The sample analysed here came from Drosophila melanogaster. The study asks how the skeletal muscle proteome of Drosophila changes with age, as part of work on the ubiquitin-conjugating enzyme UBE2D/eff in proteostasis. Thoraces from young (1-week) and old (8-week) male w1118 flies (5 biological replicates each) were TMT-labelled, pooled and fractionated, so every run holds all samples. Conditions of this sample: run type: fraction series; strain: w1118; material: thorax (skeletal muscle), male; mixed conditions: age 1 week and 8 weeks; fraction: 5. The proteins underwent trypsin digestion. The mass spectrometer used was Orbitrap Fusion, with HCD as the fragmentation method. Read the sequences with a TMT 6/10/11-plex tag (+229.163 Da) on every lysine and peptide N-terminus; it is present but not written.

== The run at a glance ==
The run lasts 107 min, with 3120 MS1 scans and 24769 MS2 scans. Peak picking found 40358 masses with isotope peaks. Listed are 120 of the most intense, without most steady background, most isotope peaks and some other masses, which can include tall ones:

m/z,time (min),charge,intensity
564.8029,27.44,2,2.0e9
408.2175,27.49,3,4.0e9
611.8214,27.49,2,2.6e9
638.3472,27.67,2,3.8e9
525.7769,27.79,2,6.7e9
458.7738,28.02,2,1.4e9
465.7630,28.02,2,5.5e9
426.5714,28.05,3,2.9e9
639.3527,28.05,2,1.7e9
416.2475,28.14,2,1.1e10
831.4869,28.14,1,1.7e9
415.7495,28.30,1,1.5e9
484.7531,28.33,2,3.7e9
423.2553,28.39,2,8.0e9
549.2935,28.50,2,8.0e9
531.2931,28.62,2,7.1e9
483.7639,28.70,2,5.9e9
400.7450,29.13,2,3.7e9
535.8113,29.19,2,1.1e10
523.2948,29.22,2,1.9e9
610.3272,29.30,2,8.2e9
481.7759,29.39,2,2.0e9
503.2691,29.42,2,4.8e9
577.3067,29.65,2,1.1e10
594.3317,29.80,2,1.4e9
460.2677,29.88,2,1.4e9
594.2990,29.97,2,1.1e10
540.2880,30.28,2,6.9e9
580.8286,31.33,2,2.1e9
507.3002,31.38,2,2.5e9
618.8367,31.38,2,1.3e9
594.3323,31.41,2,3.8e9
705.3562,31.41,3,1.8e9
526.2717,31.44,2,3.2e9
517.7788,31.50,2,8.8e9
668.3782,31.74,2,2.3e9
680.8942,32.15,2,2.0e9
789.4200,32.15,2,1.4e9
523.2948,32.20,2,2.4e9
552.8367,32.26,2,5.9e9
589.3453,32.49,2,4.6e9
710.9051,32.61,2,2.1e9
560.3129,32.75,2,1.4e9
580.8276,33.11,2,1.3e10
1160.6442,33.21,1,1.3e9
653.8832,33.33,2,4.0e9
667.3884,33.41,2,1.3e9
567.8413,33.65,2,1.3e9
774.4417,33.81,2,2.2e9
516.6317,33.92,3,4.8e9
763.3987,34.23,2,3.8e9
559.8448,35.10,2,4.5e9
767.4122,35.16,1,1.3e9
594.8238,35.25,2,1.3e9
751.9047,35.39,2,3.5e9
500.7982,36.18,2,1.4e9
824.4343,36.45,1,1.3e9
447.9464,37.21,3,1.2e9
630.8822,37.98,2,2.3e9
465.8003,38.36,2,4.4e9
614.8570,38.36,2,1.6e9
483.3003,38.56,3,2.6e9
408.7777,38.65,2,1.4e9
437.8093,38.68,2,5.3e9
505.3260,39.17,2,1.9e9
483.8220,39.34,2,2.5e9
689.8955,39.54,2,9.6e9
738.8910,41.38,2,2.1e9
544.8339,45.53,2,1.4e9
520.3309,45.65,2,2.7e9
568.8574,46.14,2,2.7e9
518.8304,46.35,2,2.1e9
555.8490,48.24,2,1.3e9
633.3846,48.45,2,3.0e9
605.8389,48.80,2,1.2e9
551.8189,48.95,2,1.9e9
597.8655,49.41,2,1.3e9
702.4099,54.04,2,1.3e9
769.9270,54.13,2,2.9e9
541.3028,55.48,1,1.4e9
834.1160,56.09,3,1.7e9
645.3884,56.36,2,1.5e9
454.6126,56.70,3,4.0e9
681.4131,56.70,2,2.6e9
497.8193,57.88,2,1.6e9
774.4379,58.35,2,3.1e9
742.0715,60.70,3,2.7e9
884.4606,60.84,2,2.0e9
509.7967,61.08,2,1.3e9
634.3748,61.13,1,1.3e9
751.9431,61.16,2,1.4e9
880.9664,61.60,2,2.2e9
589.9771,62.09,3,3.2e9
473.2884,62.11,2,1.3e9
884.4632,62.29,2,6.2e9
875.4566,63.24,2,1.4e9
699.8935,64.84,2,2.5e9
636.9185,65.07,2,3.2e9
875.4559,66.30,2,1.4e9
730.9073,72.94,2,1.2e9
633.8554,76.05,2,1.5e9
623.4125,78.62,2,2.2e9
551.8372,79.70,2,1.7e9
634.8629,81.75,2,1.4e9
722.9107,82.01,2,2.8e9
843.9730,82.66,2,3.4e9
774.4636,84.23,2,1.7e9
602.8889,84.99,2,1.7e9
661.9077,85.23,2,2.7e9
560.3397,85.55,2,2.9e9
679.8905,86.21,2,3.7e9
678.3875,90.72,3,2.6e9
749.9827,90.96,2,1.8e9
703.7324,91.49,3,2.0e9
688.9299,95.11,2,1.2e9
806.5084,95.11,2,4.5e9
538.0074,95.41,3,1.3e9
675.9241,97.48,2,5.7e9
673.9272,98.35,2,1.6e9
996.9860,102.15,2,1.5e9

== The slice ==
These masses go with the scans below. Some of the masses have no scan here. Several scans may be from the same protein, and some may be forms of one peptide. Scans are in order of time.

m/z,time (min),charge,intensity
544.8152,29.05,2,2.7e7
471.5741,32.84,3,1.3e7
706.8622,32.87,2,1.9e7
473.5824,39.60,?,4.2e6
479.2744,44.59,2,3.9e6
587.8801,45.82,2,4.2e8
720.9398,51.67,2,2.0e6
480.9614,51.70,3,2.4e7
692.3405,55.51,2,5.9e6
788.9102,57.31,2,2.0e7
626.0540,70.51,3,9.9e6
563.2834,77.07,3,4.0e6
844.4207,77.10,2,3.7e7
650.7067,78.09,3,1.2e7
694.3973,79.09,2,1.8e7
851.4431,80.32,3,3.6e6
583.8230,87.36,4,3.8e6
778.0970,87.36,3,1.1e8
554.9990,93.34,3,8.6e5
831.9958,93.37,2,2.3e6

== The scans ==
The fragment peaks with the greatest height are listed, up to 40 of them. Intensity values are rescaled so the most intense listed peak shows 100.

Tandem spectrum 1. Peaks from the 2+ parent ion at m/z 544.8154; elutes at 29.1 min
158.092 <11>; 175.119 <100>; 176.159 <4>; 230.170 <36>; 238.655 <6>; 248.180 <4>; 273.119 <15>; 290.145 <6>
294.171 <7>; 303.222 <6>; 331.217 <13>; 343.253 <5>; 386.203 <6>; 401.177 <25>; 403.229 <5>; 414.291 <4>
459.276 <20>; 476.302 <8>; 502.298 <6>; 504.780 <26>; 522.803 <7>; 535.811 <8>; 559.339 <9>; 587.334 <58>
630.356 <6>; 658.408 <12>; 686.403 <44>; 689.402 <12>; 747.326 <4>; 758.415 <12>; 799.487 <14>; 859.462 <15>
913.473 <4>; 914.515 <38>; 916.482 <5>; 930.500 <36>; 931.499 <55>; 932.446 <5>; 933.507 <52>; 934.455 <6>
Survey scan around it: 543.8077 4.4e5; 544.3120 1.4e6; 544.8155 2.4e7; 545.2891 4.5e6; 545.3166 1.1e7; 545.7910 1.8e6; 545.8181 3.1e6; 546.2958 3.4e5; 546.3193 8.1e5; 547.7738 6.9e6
Assigned peaks: 175.119 = y1 | 290.145 = y2 | 403.229 = y3 | 502.298 = y4 | 630.356 = y5 | 758.415 = y6 | 331.217 = b1 | 459.276 = b2 | 587.334 = b3 | 686.403 = b4 | 799.487 = b5 | 914.515 = b6 | 158.092 = y1-NH3 | 273.119 = y2-NH3 | 386.203 = y3-NH3 | 303.222 = a1 | 559.339 = a3 | 658.408 = a4 | 535.811 = prec-H2O^2 | 230.170 = intact tag
Leading candidate: TQQVIDR, confident, 99%

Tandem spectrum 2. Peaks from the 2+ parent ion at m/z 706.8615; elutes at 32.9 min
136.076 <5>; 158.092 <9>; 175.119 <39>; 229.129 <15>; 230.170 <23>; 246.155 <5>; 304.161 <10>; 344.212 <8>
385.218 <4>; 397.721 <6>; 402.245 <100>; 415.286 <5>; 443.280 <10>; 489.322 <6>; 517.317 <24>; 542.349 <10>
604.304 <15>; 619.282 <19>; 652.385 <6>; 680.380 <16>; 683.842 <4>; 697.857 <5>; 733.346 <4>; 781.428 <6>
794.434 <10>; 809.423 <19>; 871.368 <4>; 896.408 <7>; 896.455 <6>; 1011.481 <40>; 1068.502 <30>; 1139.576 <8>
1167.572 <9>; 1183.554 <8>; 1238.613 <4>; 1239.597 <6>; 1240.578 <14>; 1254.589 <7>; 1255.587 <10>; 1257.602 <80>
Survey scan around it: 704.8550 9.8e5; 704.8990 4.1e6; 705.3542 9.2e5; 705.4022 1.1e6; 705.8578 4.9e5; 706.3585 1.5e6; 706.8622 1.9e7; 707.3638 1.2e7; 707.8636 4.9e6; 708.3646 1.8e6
Assigned peaks: 175.119 = y1 | 304.161 = y2 | 619.282 = y4 | 871.368 = y6 | 344.212 = b1 | 443.280 = b2 | 542.349 = b3 | 794.434 = b5 | 397.721 = b5^2 | 158.092 = y1-NH3 | 415.286 = a2 | 697.857 = prec-H2O^2 | 230.170 = intact tag
Leading candidate: NVVHDWEER, confident, 99%

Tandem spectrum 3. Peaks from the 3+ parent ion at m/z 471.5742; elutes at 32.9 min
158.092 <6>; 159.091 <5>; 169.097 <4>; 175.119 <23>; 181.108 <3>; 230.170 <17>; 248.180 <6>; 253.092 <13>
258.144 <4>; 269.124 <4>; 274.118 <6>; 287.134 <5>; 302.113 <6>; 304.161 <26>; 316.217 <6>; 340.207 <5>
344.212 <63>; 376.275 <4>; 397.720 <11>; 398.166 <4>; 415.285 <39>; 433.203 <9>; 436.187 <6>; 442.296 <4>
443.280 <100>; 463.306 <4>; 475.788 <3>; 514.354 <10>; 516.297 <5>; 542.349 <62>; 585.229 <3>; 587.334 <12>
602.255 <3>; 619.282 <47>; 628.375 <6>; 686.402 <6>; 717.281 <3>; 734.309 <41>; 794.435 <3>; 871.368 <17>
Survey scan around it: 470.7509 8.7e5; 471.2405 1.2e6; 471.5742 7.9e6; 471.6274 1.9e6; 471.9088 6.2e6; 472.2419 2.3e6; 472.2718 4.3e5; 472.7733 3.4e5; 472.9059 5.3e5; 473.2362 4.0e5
The same neutral mass as scan 2, at another charge and at about the same time. The peaks in common include scan 2's b2, b3, b5, b5^2, y1, y2, y4 and y6.
Assigned peaks: 175.119 = y1 | 304.161 = y2 | 433.203 = y3 | 619.282 = y4 | 734.309 = y5 | 871.368 = y6 | 436.187 = y6^2 | 344.212 = b1 | 443.280 = b2 | 542.349 = b3 | 340.207 = b4^2 | 794.435 = b5 | 397.720 = b5^2 | 158.092 = y1-NH3 | 287.134 = y2-NH3 | 602.255 = y4-NH3 | 717.281 = y5-NH3 | 316.217 = a1 | 415.285 = a2 | 514.354 = a3 | 253.092 = internal-HD | 274.118 = internal-DW-CO | 302.113 = internal-DW | 159.091 = immonium W | 230.170 = intact tag
Leading candidate: NVVHDWEER, confident, 99%

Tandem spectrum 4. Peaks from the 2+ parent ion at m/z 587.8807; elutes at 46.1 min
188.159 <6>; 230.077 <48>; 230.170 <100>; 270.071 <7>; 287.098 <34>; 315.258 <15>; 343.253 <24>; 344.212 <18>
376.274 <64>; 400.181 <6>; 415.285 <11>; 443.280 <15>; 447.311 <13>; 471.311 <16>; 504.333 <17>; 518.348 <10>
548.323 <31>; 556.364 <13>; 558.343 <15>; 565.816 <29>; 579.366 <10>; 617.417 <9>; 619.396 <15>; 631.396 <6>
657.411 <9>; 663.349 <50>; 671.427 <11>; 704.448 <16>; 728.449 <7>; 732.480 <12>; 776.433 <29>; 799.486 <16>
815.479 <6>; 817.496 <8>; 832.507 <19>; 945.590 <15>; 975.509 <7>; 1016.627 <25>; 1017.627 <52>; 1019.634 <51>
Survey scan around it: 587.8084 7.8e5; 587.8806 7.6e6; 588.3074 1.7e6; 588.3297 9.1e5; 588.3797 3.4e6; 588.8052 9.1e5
Assigned peaks: 376.274 = y1 | 447.311 = y2 | 518.348 = y3 | 619.396 = y4 | 732.480 = y5 | 344.212 = b1 | 443.280 = b2 | 556.364 = b3 | 657.411 = b4 | 728.449 = b5 | 799.486 = b6 | 415.285 = a2 | 579.366 = prec-NH3^2 | 230.170 = intact tag
Leading candidate: NVLTAAK, fairly confident, 90%

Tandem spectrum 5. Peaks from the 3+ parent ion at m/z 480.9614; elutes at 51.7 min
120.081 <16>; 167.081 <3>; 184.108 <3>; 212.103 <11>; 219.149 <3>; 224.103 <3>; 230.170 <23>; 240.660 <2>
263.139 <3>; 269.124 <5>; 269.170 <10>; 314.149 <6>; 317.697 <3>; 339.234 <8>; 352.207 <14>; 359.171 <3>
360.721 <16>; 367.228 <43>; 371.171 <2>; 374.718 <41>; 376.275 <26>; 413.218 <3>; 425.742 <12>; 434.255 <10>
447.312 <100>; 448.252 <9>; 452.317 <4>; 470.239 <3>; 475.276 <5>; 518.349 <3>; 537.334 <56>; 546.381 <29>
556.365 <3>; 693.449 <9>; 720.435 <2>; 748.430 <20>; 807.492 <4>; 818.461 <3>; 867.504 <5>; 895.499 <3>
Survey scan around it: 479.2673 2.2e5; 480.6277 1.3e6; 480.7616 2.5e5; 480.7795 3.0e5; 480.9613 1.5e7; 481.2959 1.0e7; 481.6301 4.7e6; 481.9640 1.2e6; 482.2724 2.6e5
Assigned peaks: 376.275 = y1 | 447.312 = y2 | 546.381 = y3 | 693.449 = y4 | 807.492 = y5 | 367.228 = b1 | 240.660 = b2^2 | 537.334 = b3 | 269.170 = b3^2 | 317.697 = b4^2 | 748.430 = b5 | 374.718 = b5^2 | 895.499 = b6 | 448.252 = b6^2 | 339.234 = a1 | 452.317 = a2 | 720.435 = a5 | 867.504 = a6 | 184.108 = internal-PN-CO | 212.103 = internal-PN | 269.124 = internal-GPN | 359.171 = internal-PNF | 120.081 = immonium F | 230.170 = intact tag
Leading candidate: HLGPNFVAK, confident, 99%

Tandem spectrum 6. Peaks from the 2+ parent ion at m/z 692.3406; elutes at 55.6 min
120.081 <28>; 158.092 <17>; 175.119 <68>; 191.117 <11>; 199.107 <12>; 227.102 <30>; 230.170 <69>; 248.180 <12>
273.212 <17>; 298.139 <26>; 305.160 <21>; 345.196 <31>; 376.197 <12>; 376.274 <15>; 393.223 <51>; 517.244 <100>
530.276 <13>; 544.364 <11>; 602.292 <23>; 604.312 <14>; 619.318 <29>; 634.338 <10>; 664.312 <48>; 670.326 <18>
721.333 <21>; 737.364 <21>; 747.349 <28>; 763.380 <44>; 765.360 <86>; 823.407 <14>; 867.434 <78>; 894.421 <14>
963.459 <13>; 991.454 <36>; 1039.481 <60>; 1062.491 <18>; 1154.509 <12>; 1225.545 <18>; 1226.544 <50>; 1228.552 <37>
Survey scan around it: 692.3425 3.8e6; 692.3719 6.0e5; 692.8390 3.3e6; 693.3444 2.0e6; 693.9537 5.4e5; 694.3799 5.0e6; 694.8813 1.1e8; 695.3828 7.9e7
Assigned peaks: 175.119 = y1 | 393.223 = y3 | 619.318 = y5 | 867.434 = y7 | 1039.481 = y9 | 345.196 = b1 | 517.244 = b3 | 664.312 = b4 | 765.360 = b5 | 991.454 = b7 | 1062.491 = b8 | 158.092 = y1-NH3 | 305.160 = y2-NH3 | 376.197 = y3-NH3 | 602.292 = y5-NH3 | 747.349 = b5-H2O | 737.364 = a5 | 963.459 = a7 | 199.107 = internal-TP | 227.102 = internal-PE | 298.139 = internal-PEA | 120.081 = immonium F | 230.170 = intact tag
Leading candidate: DGDFTPEAFR, confident, 99%

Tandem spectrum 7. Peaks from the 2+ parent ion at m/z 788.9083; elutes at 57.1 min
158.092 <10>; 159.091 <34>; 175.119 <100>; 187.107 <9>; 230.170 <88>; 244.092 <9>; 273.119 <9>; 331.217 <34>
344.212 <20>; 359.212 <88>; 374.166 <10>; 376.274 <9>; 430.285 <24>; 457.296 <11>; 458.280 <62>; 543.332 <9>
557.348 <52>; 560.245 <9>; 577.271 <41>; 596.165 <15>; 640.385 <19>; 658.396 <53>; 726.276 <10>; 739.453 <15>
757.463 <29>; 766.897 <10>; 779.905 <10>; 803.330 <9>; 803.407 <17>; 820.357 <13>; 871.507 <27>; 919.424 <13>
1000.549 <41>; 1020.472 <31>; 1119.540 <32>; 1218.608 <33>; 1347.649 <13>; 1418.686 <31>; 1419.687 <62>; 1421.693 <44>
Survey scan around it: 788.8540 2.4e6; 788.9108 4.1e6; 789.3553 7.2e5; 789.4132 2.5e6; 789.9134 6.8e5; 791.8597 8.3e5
Assigned peaks: 175.119 = y1 | 577.271 = y4 | 820.357 = y6 | 919.424 = y7 | 1020.472 = y8 | 1119.540 = y9 | 1218.608 = y10 | 359.212 = b1 | 458.280 = b2 | 557.348 = b3 | 658.396 = b4 | 757.463 = b5 | 871.507 = b6 | 1000.549 = b7 | 158.092 = y1-NH3 | 273.119 = y2-NH3 | 374.166 = y3-NH3 | 560.245 = y4-NH3 | 803.330 = y6-NH3 | 640.385 = b4-H2O | 739.453 = b5-H2O | 331.217 = a1 | 430.285 = a2 | 779.905 = prec-H2O^2 | 244.092 = internal-NE | 159.091 = immonium W | 230.170 = intact tag
Leading candidate: EVVTVNEWTDR, confident, 99%

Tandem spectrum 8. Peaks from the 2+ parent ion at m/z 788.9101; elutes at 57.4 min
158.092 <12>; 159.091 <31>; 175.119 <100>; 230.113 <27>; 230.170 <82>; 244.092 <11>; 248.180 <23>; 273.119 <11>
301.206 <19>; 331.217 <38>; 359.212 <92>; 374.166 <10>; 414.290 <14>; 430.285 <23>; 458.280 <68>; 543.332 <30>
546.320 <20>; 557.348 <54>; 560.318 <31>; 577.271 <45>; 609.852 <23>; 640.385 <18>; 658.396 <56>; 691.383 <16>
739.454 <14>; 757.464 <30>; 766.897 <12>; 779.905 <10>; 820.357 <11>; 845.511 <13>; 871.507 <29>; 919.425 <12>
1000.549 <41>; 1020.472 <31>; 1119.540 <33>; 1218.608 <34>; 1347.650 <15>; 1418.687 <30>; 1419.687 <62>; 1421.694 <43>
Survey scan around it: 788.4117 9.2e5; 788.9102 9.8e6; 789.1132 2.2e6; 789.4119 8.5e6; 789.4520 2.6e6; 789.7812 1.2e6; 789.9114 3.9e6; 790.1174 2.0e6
The same precursor as scan 7 and at about the same time. Shared peaks include scan 7's b7, y1, y4, y6, y7, y8, y9 and y10.
Assigned peaks: 175.119 = y1 | 577.271 = y4 | 820.357 = y6 | 919.425 = y7 | 1020.472 = y8 | 1119.540 = y9 | 1218.608 = y10 | 359.212 = b1 | 458.280 = b2 | 557.348 = b3 | 658.396 = b4 | 757.464 = b5 | 871.507 = b6 | 1000.549 = b7 | 158.092 = y1-NH3 | 273.119 = y2-NH3 | 374.166 = y3-NH3 | 640.385 = b4-H2O | 739.454 = b5-H2O | 331.217 = a1 | 430.285 = a2 | 779.905 = prec-H2O^2 | 244.092 = internal-NE | 159.091 = immonium W | 230.170 = intact tag
Leading candidate: EVVTVNEWTDR, confident, 99%

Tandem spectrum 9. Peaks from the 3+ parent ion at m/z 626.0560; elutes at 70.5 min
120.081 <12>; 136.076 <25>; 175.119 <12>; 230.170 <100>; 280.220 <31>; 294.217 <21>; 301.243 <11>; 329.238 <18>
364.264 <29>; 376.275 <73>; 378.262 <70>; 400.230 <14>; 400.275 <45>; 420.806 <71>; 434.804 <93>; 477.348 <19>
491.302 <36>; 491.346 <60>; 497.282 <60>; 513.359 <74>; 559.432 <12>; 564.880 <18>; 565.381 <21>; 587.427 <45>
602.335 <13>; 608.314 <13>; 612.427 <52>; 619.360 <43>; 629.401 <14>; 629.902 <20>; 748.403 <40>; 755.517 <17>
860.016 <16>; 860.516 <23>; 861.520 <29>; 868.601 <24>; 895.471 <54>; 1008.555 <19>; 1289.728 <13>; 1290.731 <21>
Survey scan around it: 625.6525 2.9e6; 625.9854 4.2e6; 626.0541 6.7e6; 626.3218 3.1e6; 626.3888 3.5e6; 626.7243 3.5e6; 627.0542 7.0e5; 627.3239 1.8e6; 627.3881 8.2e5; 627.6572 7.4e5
Assigned peaks: 376.275 = y1 | 491.302 = y2 | 619.360 = y3 | 748.403 = y4 | 895.471 = y5 | 1008.555 = y6 | 1289.728 = y9 | 587.427 = b1 | 294.217 = b1^2 | 755.517 = b3 | 378.262 = b3^2 | 868.601 = b4 | 434.804 = b4^2 | 491.346 = b5^2 | 564.880 = b6^2 | 629.401 = b7^2 | 602.335 = y3-NH3 | 559.432 = a1 | 120.081 = immonium F | 230.170 = intact tag | 565.381 = b6^2 iso1 | 629.902 = b7^2 iso1 | 1290.731 = y9 iso1
Leading candidate: KPAIIFEQDK, confident, 99%

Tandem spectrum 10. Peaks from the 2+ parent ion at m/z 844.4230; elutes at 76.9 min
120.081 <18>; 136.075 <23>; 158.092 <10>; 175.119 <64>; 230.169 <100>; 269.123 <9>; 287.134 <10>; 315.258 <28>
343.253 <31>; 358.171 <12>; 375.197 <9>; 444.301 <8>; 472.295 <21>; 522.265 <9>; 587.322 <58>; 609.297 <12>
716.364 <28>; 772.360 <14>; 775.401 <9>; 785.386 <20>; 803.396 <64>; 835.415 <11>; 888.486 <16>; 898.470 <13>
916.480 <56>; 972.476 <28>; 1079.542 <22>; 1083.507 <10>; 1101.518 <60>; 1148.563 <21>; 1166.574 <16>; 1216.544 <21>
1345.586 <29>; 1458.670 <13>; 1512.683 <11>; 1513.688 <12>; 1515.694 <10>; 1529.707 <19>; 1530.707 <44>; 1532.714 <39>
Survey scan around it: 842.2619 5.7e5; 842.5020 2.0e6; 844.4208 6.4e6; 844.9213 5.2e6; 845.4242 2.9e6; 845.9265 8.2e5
Assigned peaks: 175.119 = y1 | 375.197 = y3 | 522.265 = y4 | 609.297 = y5 | 772.360 = y6 | 972.476 = y8 | 1101.518 = y9 | 1216.544 = y10 | 1345.586 = y11 | 343.253 = b1 | 472.295 = b2 | 587.322 = b3 | 716.364 = b4 | 803.396 = b5 | 916.480 = b6 | 1079.542 = b7 | 1166.574 = b8 | 158.092 = y1-NH3 | 287.134 = y2-NH3 | 358.171 = y3-NH3 | 1083.507 = y9-H2O | 785.386 = b5-H2O | 898.470 = b6-H2O | 1148.563 = b8-H2O | 315.258 = a1 | 444.301 = a2 | 775.401 = a5 | 888.486 = a6 | 835.415 = prec-H2O^2 | 120.081 = immonium F | 136.075 = immonium Y | 230.169 = intact tag
Leading candidate: LEDESIYSFAER, confident, 99%

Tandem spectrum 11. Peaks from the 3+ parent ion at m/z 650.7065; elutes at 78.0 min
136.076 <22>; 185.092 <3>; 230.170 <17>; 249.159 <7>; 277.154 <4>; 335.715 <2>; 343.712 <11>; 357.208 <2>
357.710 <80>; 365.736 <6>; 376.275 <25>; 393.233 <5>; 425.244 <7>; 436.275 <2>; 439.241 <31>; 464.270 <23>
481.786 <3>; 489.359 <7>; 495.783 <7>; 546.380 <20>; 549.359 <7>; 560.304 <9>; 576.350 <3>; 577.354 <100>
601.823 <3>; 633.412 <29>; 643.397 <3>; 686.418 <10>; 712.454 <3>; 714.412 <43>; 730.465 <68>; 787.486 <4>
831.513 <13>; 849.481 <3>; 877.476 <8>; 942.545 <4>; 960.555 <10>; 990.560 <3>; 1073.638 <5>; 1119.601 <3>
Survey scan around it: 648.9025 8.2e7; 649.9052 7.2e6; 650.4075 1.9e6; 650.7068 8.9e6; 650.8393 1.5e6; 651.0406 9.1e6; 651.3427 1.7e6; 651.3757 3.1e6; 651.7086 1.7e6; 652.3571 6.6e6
Assigned peaks: 376.275 = y1 | 489.359 = y2 | 546.380 = y3 | 633.412 = y4 | 730.465 = y5 | 365.736 = y5^2 | 831.513 = y6 | 960.555 = y7 | 1073.638 = y8 | 393.233 = b1 | 464.270 = b2 | 577.354 = b3 | 714.412 = b4 | 357.710 = b4^2 | 877.476 = b5 | 439.241 = b5^2 | 990.560 = b6 | 495.783 = b6^2 | 1119.601 = b7 | 560.304 = b7^2 | 712.454 = y5-H2O | 942.545 = y7-H2O | 601.823 = b8-H2O^2 | 436.275 = a2 | 549.359 = a3 | 686.418 = a4 | 849.481 = a5 | 185.092 = internal-PS | 249.159 = internal-YL-CO | 277.154 = internal-YL | 136.076 = immonium Y | 230.170 = intact tag
Leading candidate: YALHYLETPSGLK, confident, 99%

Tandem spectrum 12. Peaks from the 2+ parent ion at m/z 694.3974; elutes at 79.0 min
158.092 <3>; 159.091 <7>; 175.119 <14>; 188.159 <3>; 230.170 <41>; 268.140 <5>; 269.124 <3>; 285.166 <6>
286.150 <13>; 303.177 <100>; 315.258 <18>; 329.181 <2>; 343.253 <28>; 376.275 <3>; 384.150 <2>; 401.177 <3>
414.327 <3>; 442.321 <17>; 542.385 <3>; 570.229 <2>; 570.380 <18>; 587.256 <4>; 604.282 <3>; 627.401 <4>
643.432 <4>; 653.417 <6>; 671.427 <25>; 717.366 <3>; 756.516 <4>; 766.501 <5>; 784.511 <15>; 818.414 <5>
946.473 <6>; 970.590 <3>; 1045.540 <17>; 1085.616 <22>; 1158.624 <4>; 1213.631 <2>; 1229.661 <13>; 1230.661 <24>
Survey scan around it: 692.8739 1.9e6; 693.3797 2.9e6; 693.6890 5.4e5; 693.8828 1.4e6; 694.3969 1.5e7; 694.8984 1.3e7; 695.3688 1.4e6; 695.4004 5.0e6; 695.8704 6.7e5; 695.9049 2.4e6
Assigned peaks: 175.119 = y1 | 303.177 = y2 | 604.282 = y4 | 717.366 = y5 | 818.414 = y6 | 946.473 = y7 | 1045.540 = y8 | 343.253 = b1 | 442.321 = b2 | 570.380 = b3 | 671.427 = b4 | 784.511 = b5 | 970.590 = b6 | 1085.616 = b7 | 158.092 = y1-NH3 | 285.166 = y2-H2O | 286.150 = y2-NH3 | 401.177 = y3-NH3 | 587.256 = y4-NH3 | 653.417 = b4-H2O | 766.501 = b5-H2O | 315.258 = a1 | 414.327 = a2 | 542.385 = a3 | 643.432 = a4 | 756.516 = a5 | 329.181 = internal-VQT | 159.091 = immonium W | 230.170 = intact tag
Leading candidate: IVQTIWDQR, confident, 99%

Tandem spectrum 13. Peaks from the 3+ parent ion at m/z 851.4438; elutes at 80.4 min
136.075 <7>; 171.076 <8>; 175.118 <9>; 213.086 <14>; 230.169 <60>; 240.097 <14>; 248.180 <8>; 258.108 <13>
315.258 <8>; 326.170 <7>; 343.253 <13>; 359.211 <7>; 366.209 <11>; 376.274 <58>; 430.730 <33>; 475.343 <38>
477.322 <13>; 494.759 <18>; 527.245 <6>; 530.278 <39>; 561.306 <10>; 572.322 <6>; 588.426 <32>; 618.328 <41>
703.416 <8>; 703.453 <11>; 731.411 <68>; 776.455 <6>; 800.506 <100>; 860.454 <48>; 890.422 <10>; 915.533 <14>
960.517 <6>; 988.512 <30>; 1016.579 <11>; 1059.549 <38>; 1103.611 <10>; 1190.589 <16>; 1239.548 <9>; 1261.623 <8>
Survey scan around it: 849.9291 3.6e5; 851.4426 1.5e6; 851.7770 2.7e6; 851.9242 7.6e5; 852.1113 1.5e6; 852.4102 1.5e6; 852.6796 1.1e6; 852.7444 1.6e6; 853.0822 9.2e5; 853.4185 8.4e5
Assigned peaks: 376.274 = y1 | 475.343 = y2 | 588.426 = y3 | 703.453 = y4 | 800.506 = y5 | 915.533 = y6 | 1016.579 = y7 | 1103.611 = y8 | 359.211 = b1 | 561.306 = b3 | 618.328 = b4 | 731.411 = b5 | 860.454 = b6 | 988.512 = b7 | 1059.549 = b8 | 1190.589 = b9 | 1261.623 = b10 | 703.416 = a5 | 960.517 = a7 | 213.086 = internal-DP | 240.097 = internal-EQ-H2O | 258.108 = internal-EQ | 326.170 = internal-PDI | 230.169 = intact tag
Leading candidate: ETTGLEQAMASTSTDPDIVK, confident, 99%

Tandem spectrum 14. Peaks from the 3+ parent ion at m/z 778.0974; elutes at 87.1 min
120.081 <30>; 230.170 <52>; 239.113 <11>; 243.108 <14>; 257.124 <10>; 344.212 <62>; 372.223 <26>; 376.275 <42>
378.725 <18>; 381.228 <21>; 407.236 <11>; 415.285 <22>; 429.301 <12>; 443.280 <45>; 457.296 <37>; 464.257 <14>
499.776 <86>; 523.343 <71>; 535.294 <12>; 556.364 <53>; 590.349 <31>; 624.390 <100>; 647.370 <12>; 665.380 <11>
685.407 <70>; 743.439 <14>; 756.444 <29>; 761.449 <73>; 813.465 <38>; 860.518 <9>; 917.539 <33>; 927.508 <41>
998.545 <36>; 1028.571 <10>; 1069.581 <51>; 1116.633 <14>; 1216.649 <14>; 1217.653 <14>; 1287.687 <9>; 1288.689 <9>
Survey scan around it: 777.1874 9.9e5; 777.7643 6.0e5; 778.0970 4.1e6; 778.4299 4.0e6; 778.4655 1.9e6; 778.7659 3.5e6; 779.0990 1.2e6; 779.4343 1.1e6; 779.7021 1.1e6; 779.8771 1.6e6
Assigned peaks: 376.275 = y1 | 523.343 = y2 | 624.390 = y3 | 761.449 = y4 | 381.228 = y4^2 | 860.518 = y5 | 917.539 = y6 | 1116.633 = y8 | 344.212 = b1 | 457.296 = b2 | 556.364 = b3 | 685.407 = b4 | 756.444 = b5 | 813.465 = b6 | 927.508 = b7 | 998.545 = b8 | 1069.581 = b9 | 1216.649 = b10 | 1287.687 = b11 | 743.439 = y4-H2O | 372.223 = y4-H2O^2 | 1028.571 = y7-NH3 | 429.301 = a2 | 239.113 = internal-HT | 243.108 = internal-AGN | 257.124 = internal-NAA | 120.081 = immonium F | 230.170 = intact tag | 1217.653 = b10 iso1 | 1288.689 = b11 iso1
Leading candidate: NLVEAGNAAFAQGVHTFK, confident, 99%

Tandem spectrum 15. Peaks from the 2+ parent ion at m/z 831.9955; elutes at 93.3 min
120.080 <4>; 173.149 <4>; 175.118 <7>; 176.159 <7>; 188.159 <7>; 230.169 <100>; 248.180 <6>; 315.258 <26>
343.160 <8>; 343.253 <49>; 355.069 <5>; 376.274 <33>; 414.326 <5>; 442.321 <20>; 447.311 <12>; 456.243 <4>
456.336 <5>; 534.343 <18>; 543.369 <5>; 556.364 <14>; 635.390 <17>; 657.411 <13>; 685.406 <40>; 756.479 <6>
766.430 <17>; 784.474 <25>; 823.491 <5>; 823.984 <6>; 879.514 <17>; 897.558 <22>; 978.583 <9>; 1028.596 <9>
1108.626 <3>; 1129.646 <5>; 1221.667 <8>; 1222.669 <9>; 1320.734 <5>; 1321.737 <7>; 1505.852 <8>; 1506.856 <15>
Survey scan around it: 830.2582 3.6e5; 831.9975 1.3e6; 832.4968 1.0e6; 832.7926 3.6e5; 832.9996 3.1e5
Assigned peaks: 376.274 = y1 | 447.311 = y2 | 534.343 = y3 | 635.390 = y4 | 766.430 = y5 | 879.514 = y6 | 978.583 = y7 | 1221.667 = y9 | 1320.734 = y10 | 343.253 = b1 | 442.321 = b2 | 556.364 = b3 | 685.406 = b4 | 784.474 = b5 | 897.558 = b6 | 1028.596 = b7 | 1129.646 = b8 | 315.258 = a1 | 414.326 = a2 | 657.411 = a4 | 756.479 = a5 | 343.160 = internal-VNE | 456.243 = internal-NEVL | 230.169 = intact tag | 1222.669 = y9 iso1 | 1321.737 = y10 iso1
Leading candidate: LVNEVLMTSAK, confident, 99%

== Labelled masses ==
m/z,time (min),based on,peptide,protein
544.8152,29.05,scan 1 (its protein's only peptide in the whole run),TQQVIDR,Ddrgk1 (rests on one peptide)
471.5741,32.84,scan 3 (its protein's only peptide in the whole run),NVVHDWEER,clumsy (rests on one peptide)
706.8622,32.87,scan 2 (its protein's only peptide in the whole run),NVVHDWEER,clumsy (rests on one peptide)
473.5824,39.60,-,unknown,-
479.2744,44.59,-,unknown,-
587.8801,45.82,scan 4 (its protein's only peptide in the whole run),NVLTAAK,mRpS31 (rests on one peptide)
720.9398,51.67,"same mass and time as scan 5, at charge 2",HLGPNFVAK,CG33331
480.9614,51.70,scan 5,HLGPNFVAK,CG33331
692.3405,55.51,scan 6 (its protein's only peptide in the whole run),DGDFTPEAFR,eIF3h (rests on one peptide)
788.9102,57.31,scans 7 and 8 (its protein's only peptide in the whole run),EVVTVNEWTDR,glucose-6-phosphate 1-epimerase (X2JAD3) (rests on one peptide)
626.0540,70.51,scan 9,KPAIIFEQDK,CG33331
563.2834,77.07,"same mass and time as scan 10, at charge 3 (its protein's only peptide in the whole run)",LEDESIYSFAER,Ppox (rests on one peptide)
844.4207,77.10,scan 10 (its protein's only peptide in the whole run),LEDESIYSFAER,Ppox (rests on one peptide)
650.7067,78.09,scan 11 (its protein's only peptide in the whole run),YALHYLETPSGLK,Bet5 (rests on one peptide)
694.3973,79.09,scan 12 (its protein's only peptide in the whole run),IVQTIWDQR,Tsp42Ed (rests on one peptide)
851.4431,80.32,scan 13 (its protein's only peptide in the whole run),ETTGLEQAMASTSTDPDIVK,protein-tyrosine-phosphatase (Q0KI81) (rests on one peptide)
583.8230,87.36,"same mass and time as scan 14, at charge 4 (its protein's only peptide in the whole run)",NLVEAGNAAFAQGVHTFK,CtsK2 (rests on one peptide)
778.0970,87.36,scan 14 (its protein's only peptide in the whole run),NLVEAGNAAFAQGVHTFK,CtsK2 (rests on one peptide)
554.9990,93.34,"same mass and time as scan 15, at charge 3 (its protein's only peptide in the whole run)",LVNEVLMTSAK,Acp76A (rests on one peptide)
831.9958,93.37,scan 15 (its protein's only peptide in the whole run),LVNEVLMTSAK,Acp76A (rests on one peptide)

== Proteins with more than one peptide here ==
- Scans 5 and 9: 2 peptides of Phosphatidate cytidylyltransferase, mitochondrial (CG33331, Q8INF2). These scans cover residues 79-87 and 244-253 of its 342 residues.